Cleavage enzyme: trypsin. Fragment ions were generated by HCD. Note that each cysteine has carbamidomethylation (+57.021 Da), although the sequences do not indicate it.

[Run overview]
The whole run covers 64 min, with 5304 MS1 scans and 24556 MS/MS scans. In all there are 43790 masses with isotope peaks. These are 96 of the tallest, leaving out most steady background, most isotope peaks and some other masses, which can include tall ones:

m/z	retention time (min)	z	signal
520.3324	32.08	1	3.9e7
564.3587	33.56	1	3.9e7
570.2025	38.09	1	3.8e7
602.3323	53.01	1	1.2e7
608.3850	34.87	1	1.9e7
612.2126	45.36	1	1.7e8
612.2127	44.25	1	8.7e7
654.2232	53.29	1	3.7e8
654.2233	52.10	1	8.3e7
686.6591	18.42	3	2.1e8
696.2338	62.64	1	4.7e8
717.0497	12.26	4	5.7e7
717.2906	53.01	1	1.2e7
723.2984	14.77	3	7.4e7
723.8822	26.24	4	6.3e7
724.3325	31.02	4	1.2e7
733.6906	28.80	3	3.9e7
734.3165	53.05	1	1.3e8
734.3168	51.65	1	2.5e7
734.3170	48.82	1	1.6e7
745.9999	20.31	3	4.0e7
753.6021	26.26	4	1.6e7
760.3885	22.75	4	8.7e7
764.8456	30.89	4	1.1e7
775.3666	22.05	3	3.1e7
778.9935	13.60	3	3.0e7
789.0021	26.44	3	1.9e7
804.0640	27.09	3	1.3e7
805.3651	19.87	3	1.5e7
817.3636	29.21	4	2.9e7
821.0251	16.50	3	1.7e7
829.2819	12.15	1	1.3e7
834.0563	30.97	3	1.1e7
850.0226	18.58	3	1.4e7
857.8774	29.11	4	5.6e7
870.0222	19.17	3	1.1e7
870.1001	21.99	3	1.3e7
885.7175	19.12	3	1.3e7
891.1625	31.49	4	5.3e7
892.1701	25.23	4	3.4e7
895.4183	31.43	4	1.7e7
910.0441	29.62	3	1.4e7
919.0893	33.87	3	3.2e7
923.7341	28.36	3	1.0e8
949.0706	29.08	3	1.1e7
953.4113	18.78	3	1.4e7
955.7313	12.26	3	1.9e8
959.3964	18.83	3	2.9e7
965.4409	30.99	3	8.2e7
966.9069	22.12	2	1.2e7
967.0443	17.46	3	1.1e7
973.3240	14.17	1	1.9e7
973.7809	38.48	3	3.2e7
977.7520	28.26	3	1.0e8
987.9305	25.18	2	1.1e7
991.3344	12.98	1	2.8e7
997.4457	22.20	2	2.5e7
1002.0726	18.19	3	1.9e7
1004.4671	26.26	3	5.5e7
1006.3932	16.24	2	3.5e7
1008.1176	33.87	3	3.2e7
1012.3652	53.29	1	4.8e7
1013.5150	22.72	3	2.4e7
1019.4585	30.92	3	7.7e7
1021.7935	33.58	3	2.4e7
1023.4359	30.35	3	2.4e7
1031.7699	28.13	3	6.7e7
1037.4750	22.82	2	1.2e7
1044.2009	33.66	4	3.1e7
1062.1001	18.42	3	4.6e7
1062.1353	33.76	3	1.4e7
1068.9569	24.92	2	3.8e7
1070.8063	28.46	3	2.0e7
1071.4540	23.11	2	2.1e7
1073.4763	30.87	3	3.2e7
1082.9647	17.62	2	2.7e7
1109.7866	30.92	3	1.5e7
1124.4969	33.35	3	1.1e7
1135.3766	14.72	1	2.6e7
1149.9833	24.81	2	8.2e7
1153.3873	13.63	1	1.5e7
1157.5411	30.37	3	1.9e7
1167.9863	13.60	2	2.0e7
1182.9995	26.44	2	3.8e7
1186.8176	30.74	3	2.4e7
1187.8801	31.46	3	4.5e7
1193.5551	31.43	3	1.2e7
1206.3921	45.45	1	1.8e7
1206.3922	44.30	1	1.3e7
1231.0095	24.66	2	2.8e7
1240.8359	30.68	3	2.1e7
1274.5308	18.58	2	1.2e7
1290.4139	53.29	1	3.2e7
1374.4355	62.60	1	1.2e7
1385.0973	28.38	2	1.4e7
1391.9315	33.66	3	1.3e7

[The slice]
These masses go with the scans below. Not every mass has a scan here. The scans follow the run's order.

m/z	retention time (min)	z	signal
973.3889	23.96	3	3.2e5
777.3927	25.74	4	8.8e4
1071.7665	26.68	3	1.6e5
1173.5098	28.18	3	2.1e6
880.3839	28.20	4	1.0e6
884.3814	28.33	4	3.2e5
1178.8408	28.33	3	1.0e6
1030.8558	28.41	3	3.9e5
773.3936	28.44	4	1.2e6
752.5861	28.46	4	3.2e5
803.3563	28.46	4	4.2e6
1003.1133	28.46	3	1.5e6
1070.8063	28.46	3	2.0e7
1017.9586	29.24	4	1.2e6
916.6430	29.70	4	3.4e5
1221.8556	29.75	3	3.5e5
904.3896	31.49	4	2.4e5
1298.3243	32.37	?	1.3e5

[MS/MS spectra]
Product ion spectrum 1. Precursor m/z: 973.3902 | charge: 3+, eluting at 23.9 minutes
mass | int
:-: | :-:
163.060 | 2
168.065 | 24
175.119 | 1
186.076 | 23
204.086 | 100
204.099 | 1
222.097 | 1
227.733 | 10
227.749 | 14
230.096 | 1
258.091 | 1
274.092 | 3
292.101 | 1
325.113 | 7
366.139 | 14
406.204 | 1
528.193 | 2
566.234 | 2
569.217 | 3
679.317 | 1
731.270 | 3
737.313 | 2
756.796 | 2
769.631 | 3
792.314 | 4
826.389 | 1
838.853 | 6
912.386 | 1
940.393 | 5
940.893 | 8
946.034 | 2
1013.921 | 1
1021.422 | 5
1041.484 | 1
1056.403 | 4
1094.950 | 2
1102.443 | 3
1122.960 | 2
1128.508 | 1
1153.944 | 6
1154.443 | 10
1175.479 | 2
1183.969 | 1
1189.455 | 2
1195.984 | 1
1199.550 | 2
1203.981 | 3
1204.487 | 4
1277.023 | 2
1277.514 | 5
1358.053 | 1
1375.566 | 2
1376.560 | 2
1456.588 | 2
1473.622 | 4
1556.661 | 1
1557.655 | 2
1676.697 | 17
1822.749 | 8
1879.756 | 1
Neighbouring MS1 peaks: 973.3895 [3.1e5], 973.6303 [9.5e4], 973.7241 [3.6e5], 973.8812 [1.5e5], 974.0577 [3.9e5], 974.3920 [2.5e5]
What each peak is: 175.119 y1 +R, 406.204 y4 +SSG, 566.234 y5 +C, 679.317 y6 +L, 826.389 y7 +F, 1041.484 y9 +SQ, 1128.508 y10 +S, 1199.550 y11 +A, 168.065 ox HexNAc-2H2O, 186.076 ox HexNAc-H2O, 204.086 ox HexNAc, 366.139 ox HexHexNAc, 528.193 ox Hex2HexNAc, 737.313 Y0++, 838.853 Y1++, 940.393 Y2++, 1021.422 Y3++, 1102.443 Y4++, 1473.622 Y0, 1676.697 Y1, 1822.749 Y1+Fuc, 940.893 Y2++ isotope
Putative peptide: CNASSQFLCSSGR carrying about 1445 Da of N-glycan of unsettled composition [90%]

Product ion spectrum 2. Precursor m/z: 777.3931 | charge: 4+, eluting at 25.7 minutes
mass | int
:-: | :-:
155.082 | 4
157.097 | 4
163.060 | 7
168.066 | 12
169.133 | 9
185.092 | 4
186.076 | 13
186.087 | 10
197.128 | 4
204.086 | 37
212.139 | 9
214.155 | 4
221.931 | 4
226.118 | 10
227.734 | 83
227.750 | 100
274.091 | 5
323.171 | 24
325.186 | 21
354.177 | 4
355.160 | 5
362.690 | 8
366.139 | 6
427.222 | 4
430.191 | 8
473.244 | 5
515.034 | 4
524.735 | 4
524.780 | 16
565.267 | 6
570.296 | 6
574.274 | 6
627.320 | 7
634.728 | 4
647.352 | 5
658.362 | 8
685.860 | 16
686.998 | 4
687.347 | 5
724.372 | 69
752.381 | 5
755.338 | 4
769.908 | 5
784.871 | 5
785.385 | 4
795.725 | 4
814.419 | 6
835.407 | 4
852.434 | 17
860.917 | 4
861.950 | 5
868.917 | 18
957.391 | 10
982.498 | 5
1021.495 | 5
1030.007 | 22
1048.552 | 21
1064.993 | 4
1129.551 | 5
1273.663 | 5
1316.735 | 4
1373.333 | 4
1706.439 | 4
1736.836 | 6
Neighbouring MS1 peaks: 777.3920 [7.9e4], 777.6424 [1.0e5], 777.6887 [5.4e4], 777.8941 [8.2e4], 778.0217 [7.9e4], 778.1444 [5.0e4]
What each peak is: 473.244 y5, 570.296 y6 +P, 627.320 y7 +G, 724.372 y8 +P, 362.690 y8++, 852.434 y9 +Q, 1048.552 y11 +PV, 524.780 y11++, 1273.663 y13 +PQ, 685.860 y14++ +P, 769.908 y16++ +PA, 861.950 y18++ +PS, 186.087 b2 +AN, 814.419 b8, 982.498 b10 +PA, 784.871 b16++, 1736.836 b18 +PA, 868.917 b18++, 1030.007 b21++ +PPQ, 835.407 y9-NH3, 354.177 b4-H2O, 355.160 b4-NH3, 1021.495 b21-NH3++, 323.171 int. PPQ, 325.186 int. QPV, 647.352 int. PPQPVQ
Putative peptide: ANSVQASRPAPASM(ox)PSPAPPQPVQPGPPGGSR [90%]

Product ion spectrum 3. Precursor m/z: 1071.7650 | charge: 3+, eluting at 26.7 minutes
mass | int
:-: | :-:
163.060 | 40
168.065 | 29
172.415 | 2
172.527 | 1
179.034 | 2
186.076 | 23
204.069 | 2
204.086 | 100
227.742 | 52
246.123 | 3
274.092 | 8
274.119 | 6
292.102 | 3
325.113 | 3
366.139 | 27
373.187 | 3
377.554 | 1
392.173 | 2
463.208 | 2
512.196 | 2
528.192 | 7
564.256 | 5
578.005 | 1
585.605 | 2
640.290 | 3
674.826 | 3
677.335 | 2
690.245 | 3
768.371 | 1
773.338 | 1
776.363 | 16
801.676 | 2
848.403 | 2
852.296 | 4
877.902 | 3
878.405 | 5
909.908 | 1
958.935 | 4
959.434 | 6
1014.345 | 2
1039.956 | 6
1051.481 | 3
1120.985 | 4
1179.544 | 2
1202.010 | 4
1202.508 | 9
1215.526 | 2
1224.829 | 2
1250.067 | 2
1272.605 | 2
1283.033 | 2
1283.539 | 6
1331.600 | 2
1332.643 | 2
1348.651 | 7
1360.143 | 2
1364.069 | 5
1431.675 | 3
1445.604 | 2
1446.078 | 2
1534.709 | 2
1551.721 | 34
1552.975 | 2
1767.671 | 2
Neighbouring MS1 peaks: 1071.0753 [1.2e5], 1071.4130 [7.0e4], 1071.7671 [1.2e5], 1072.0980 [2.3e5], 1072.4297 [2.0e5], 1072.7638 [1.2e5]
What each peak is: 392.173 y3 +CGR, 463.208 y4 +A, 564.256 y5 +T, 677.335 y6 +L, 848.403 y8 +GN, 274.119 b2 +SW, 373.187 b3 +V, 959.434 y9-NH3, 768.371 b7-NH3, 246.123 a2, 168.065 ox HexNAc-2H2O, 186.076 ox HexNAc-H2O, 204.086 ox HexNAc, 366.139 ox HexHexNAc, 528.192 ox Hex2HexNAc, 585.605 Y2+++, 674.826 Y0++, 776.363 Y1++, 877.902 Y2++, 958.935 Y3++, 1039.956 Y4++, 1120.985 Y5++, 1348.651 Y0, 1551.721 Y1, 878.405 Y2++ isotope
Putative peptide: SWVQGNLTACGR plus an N-glycan near 1865 Da; its composition is open [90%]

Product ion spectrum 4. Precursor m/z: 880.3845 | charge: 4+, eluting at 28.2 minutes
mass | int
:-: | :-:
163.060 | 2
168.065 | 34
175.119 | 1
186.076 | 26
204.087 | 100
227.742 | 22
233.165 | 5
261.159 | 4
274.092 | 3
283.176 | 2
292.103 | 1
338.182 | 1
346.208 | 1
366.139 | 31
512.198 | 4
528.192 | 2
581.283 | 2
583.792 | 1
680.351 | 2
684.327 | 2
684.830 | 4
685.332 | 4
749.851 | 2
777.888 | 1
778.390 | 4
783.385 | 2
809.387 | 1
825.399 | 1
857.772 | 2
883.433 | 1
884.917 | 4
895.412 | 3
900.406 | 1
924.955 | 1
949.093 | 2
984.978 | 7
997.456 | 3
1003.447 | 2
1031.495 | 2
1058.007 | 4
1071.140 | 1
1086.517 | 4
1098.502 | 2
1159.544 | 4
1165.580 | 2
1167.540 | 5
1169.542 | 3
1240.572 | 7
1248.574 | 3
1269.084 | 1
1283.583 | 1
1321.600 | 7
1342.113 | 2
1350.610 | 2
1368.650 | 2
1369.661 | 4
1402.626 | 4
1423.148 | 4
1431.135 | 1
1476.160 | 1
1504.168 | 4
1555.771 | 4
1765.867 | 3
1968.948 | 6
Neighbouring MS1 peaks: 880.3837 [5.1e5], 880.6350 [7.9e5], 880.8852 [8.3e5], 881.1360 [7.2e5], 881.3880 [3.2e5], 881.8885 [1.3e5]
What each peak is: 175.119 y1 +R, 338.182 y2 +Y, 581.283 y4 +GW, 680.351 y5 +V, 809.387 y6 +E, 997.456 y8 +GM, 1098.502 y9 +T, 1169.542 y10 +A, 1283.583 y11 +N, 783.385 y14++ +PGK, 1086.517 b11, 168.065 ox HexNAc-2H2O, 186.076 ox HexNAc-H2O, 204.087 ox HexNAc, 366.139 ox HexHexNAc, 512.198 ox HexHexNAcFuc, 528.192 ox Hex2HexNAc, 883.433 Y0++, 984.978 Y1++, 1058.007 Y1+Fuc++, 1159.544 Y2+Fuc++, 1167.540 Y3++, 1248.574 Y4++, 1765.867 Y0, 1968.948 Y1, 283.176 int. PGK
Putative peptide: ISPGKNATGMEVGWYR plus an N-glycan near 1753 Da; its composition is open [90%]

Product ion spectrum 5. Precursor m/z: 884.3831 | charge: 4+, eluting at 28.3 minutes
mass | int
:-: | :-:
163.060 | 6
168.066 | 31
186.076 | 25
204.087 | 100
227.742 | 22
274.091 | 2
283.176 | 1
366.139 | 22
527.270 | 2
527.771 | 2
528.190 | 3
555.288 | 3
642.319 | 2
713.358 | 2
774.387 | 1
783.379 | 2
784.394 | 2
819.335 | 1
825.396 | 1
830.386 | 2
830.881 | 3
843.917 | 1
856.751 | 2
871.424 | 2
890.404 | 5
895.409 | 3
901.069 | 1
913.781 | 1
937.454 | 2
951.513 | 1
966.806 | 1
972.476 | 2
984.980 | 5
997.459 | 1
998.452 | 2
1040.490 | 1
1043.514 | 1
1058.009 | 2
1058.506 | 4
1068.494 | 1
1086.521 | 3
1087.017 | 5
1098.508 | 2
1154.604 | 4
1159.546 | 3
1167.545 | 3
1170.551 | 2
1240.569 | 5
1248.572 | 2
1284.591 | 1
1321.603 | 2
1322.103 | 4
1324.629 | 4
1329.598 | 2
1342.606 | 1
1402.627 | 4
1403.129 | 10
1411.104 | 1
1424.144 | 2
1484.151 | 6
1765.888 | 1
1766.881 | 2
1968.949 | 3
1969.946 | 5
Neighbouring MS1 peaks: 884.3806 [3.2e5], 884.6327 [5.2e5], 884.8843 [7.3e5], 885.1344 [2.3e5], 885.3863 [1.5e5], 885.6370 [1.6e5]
What each peak is: 997.459 y8, 1098.508 y9 +T, 783.379 y14++, 1086.521 b11, 774.387 y14-H2O++, 1068.494 b11-H2O, 168.066 ox HexNAc-2H2O, 186.076 ox HexNAc-H2O, 204.087 ox HexNAc, 366.139 ox HexHexNAc, 528.190 ox Hex2HexNAc, 984.980 Y1++, 1058.009 Y1+Fuc++, 1159.546 Y2+Fuc++, 1167.545 Y3++, 1248.572 Y4++, 1329.598 Y5++, 1765.888 Y0, 1968.949 Y1, 283.176 int. PGK, 1058.506 Y1+Fuc++ isotope, 1766.881 Y0 isotope, 1969.946 Y1 isotope
Putative peptide: ISPGKN(HexNAc4Hex5Fuc1)ATGMEVGWYR [90%]

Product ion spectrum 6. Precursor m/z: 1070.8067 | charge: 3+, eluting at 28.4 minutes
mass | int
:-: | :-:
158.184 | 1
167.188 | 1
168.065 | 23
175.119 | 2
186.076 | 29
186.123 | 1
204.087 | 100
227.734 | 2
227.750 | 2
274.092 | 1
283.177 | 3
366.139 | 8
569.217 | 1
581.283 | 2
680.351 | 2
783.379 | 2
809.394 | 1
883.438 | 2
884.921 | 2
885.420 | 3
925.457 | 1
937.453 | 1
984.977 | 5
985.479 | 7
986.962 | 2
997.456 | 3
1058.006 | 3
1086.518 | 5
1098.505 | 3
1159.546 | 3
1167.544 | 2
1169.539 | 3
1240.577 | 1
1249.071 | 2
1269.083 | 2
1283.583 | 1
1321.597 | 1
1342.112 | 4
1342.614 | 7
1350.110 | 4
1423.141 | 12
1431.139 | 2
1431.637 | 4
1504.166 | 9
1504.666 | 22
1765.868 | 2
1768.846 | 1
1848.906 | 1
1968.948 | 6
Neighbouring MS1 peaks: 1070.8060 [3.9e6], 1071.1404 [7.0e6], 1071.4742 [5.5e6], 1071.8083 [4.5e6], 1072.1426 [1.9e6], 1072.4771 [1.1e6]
What each peak is: 175.119 y1 +R, 581.283 y4 +GWY, 680.351 y5 +V, 809.394 y6 +E, 997.456 y8 +GM, 1098.505 y9 +T, 1169.539 y10 +A, 1283.583 y11 +N, 783.379 y14++ +PGK, 1086.518 b11, 168.065 ox HexNAc-2H2O, 186.076 ox HexNAc-H2O, 204.087 ox HexNAc, 366.139 ox HexHexNAc, 883.438 Y0++, 984.977 Y1++, 1058.006 Y1+Fuc++, 1159.546 Y2+Fuc++, 1167.544 Y3++, 1765.868 Y0, 1968.948 Y1, 186.123 int. GK, 283.177 int. PGK, 985.479 Y1++ isotope
Putative peptide: ISPGKN(HexNAc4Hex3Fuc1)ATGMEVGWYR [90%]

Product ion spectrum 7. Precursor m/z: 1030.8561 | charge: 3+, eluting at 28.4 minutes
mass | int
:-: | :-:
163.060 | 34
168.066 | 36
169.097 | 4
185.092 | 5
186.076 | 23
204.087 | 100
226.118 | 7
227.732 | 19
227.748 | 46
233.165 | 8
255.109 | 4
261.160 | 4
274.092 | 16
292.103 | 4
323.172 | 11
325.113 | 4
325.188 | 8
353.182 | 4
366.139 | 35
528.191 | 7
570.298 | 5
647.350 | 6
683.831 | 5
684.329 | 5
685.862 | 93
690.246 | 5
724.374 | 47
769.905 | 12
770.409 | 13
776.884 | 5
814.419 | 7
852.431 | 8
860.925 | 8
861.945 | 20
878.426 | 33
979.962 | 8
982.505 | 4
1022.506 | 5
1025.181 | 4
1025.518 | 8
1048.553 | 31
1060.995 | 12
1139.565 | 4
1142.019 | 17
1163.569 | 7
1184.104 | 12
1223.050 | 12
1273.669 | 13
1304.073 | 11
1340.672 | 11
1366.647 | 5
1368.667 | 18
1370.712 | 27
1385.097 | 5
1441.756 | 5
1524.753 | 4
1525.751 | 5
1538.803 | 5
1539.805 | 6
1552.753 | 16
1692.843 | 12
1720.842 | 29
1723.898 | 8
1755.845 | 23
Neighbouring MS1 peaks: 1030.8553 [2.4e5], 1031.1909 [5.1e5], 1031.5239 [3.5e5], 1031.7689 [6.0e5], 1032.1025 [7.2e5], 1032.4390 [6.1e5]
Against scan 2, the neutral mass is about 16.00 Da lighter. Recurring here: that scan's y6, y8, y9, y11, y13, y14++, y16++ and y18++. Shifted by that mass, divided by the ion's charge: that scan's b16++ to 776.884, b18 to 1720.842, b18++ to 860.925.
What each peak is: 570.298 y6, 724.374 y8 +PG, 852.431 y9 +Q, 1048.553 y11 +PV, 1273.669 y13 +PQ, 1370.712 y14 +P, 685.862 y14++, 1441.756 y15 +A, 1538.803 y16 +P, 769.905 y16++, 861.945 y18++ +PS, 814.419 b8, 982.505 b10 +PA, 1368.667 b14, 1552.753 b16 +PS, 776.884 b16++, 1720.842 b18 +PA, 860.925 b18++, 1184.104 b24++, 255.109 b3-H2O, 1340.672 a14, 1524.753 a16, 1692.843 a18, 1025.181 p-NH3+++, 323.172 int. PPQ, 325.188 int. QPV, 353.182 int. PSPA, 647.350 int. PPQPVQ, 770.409 y16++ isotope, 1025.518 p-NH3+++ isotope, 1525.751 a16 isotope, 1539.805 y16 isotope
Putative peptide: ANSVQASRPAPASMPSPAPPQPVQPGPPGGSR [90%]

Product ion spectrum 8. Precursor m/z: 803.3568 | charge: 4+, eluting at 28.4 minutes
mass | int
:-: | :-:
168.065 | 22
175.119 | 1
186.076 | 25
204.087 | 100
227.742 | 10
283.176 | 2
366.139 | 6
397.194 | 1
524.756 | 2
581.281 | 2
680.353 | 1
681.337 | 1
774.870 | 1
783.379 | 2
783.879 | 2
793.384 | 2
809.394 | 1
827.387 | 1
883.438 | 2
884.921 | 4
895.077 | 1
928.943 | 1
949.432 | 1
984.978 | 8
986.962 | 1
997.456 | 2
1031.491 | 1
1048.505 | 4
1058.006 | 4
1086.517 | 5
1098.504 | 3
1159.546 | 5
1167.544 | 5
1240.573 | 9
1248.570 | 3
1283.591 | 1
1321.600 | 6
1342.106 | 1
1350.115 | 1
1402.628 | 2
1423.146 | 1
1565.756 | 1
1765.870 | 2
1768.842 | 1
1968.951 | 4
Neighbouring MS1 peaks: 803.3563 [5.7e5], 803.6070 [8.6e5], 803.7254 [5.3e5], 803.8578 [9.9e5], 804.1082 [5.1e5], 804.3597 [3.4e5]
What each peak is: 175.119 y1 +R, 581.281 y4 +GWY, 680.353 y5 +V, 809.394 y6 +E, 997.456 y8 +GM, 1098.504 y9 +T, 1283.591 y11 +NA, 1565.756 y14 +PGK, 783.379 y14++, 1086.517 b11, 774.870 y14-NH3++, 168.065 ox HexNAc-2H2O, 186.076 ox HexNAc-H2O, 204.087 ox HexNAc, 366.139 ox HexHexNAc, 883.438 Y0++, 984.978 Y1++, 1058.006 Y1+Fuc++, 1159.546 Y2+Fuc++, 1167.544 Y3++, 1248.570 Y4++, 1765.870 Y0, 1968.951 Y1, 283.176 int. PGK, 783.879 y14++ isotope
Putative peptide: ISPGKN(HexNAc4Hex3Fuc1)ATGMEVGWYR [90%]

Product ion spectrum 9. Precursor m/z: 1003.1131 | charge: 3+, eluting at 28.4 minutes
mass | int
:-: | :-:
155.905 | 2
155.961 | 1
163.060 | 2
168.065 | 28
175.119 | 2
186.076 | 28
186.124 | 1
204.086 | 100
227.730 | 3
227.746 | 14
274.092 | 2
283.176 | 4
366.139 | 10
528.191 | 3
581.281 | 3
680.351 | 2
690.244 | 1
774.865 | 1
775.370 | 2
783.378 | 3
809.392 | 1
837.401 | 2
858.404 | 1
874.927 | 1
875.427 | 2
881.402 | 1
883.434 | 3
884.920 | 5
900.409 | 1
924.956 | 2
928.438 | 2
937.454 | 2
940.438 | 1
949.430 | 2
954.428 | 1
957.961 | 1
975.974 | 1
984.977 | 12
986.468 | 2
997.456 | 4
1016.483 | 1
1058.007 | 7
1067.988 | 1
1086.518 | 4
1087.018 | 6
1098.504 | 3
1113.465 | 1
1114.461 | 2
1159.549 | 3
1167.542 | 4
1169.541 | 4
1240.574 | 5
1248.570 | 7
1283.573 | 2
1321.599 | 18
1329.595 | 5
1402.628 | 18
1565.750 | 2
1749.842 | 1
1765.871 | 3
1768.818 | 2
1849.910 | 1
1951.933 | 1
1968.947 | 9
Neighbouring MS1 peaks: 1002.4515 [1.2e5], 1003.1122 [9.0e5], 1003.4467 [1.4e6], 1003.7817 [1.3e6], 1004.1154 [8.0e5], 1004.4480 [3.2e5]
What each peak is: 175.119 y1 +R, 581.281 y4 +GWY, 680.351 y5 +V, 809.392 y6 +E, 940.438 y7 +M, 997.456 y8 +G, 1098.504 y9 +T, 1169.541 y10 +A, 1283.573 y11 +N, 1565.750 y14 +PGK, 783.378 y14++, 1086.518 b11, 774.865 y14-NH3++, 168.065 ox HexNAc-2H2O, 186.076 ox HexNAc-H2O, 204.086 ox HexNAc, 366.139 ox HexHexNAc, 528.191 ox Hex2HexNAc, 883.434 Y0++, 984.977 Y1++, 1058.007 Y1+Fuc++, 1159.549 Y2+Fuc++, 1167.542 Y3++, 1248.570 Y4++, 1329.595 Y5++, 1765.871 Y0, 1968.947 Y1, 186.124 int. GK, 283.176 int. PGK, 775.370 y14-NH3++ isotope
Putative peptide: ISPGKN(HexNAc3Hex3Fuc1)ATGMEVGWYR [90%]

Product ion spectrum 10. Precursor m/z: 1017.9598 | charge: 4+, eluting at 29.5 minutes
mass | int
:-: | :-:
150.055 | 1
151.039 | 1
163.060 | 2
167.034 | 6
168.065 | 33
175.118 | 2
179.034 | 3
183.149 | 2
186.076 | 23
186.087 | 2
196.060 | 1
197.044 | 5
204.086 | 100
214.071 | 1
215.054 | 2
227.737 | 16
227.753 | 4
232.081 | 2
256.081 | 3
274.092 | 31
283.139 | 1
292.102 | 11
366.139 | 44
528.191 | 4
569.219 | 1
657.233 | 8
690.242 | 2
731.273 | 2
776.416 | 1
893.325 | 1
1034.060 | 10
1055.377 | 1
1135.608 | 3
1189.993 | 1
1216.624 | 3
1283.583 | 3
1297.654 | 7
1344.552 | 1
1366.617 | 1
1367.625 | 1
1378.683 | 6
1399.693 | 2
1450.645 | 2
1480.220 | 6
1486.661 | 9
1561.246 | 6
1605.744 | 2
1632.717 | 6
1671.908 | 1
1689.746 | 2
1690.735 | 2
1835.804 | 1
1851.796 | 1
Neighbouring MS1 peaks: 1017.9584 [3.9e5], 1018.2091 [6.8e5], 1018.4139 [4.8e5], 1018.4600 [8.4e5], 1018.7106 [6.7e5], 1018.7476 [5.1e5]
What each peak is: none made
Putative peptide: no reliable match

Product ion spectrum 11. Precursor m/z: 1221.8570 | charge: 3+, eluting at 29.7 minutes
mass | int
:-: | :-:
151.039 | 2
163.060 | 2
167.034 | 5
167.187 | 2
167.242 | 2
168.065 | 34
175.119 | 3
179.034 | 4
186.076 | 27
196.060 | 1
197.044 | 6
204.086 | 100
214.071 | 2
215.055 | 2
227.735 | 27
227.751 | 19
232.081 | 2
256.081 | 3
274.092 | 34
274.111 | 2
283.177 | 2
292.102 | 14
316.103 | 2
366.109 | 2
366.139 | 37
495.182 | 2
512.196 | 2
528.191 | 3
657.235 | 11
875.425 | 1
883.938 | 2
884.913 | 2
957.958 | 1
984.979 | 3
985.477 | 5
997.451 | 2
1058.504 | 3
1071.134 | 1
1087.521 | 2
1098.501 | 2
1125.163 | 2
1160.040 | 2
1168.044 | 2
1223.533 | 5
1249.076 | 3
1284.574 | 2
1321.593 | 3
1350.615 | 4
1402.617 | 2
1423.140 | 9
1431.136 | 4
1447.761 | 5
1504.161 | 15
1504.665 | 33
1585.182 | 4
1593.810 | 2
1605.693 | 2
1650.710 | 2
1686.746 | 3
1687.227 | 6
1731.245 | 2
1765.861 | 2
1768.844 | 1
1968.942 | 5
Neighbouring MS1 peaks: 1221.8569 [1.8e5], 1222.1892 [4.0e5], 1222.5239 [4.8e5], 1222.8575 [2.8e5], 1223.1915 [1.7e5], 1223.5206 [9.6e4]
What each peak is: 175.119 y1 +R, 997.451 y8, 1098.501 y9 +T, 168.065 ox HexNAc-2H2O, 186.076 ox HexNAc-H2O, 204.086 ox HexNAc, 274.092 ox NeuAc-H2O, 292.102 ox NeuAc, 366.139 ox HexHexNAc, 512.196 ox HexHexNAcFuc, 528.191 ox Hex2HexNAc, 657.235 ox HexHexNAcNeuAc, 984.979 Y1++, 1765.861 Y0, 1968.942 Y1, 283.177 int. PGK, 985.477 Y1++ isotope
Putative peptide: ISPGKN(HexNAc4Hex4Fuc1NeuAc1)ATGMEVGWYR [90%]

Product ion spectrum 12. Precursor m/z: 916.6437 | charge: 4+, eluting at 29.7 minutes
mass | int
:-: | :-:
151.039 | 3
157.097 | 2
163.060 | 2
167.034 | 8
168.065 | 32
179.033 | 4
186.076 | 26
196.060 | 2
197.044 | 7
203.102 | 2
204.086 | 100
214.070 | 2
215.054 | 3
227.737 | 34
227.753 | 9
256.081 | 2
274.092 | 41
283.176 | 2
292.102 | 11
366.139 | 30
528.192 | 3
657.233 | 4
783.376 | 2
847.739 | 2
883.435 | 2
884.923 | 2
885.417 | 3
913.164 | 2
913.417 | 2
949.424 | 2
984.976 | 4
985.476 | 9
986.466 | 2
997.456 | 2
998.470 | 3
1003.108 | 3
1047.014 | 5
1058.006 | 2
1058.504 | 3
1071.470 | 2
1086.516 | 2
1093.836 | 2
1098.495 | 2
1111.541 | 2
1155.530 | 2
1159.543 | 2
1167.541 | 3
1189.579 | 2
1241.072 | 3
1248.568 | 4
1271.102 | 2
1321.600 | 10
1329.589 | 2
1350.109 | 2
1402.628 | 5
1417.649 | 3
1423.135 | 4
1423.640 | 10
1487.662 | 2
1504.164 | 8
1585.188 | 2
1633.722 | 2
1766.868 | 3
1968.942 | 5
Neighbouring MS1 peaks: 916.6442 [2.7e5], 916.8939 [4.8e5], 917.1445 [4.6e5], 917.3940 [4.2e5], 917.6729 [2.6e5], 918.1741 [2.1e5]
What each peak is: 997.456 y8, 1098.495 y9 +T, 783.376 y14++, 1086.516 b11, 168.065 ox HexNAc-2H2O, 186.076 ox HexNAc-H2O, 204.086 ox HexNAc, 274.092 ox NeuAc-H2O, 292.102 ox NeuAc, 366.139 ox HexHexNAc, 528.192 ox Hex2HexNAc, 657.233 ox HexHexNAcNeuAc, 883.435 Y0++, 984.976 Y1++, 1058.006 Y1+Fuc++, 1159.543 Y2+Fuc++, 1167.541 Y3++, 1248.568 Y4++, 1329.589 Y5++, 1968.942 Y1, 157.097 int. VG, 283.176 int. PGK, 985.476 Y1++ isotope, 1058.504 Y1+Fuc++ isotope
Putative peptide: ISPGKN(HexNAc4Hex4Fuc1NeuAc1)ATGMEVGWYR [90%]

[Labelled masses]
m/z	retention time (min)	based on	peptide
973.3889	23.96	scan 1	CNASSQFLCSSGR plus an N-glycan near 1445 Da; its composition is open
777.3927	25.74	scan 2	ANSVQASRPAPASM(ox)PSPAPPQPVQPGPPGGSR
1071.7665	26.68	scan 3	SWVQGNLTACGR carrying about 1865 Da of N-glycan of unsettled composition
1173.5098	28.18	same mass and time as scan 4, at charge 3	ISPGKNATGMEVGWYR with an N-glycan of about 1753 Da, composition not settled
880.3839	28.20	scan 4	ISPGKNATGMEVGWYR with an N-glycan of about 1753 Da, composition not settled
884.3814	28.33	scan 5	ISPGKN(HexNAc4Hex5Fuc1)ATGMEVGWYR
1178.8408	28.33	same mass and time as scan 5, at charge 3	ISPGKN(HexNAc4Hex5Fuc1)ATGMEVGWYR
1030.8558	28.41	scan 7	ANSVQASRPAPASMPSPAPPQPVQPGPPGGSR
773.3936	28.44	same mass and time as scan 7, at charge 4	ANSVQASRPAPASMPSPAPPQPVQPGPPGGSR
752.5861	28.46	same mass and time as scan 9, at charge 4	ISPGKN(HexNAc3Hex3Fuc1)ATGMEVGWYR
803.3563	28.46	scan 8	ISPGKN(HexNAc4Hex3Fuc1)ATGMEVGWYR
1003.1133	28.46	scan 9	ISPGKN(HexNAc3Hex3Fuc1)ATGMEVGWYR
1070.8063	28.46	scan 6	ISPGKN(HexNAc4Hex3Fuc1)ATGMEVGWYR
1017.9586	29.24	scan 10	no label
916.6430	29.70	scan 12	ISPGKN(HexNAc4Hex4Fuc1NeuAc1)ATGMEVGWYR
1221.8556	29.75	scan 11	ISPGKN(HexNAc4Hex4Fuc1NeuAc1)ATGMEVGWYR
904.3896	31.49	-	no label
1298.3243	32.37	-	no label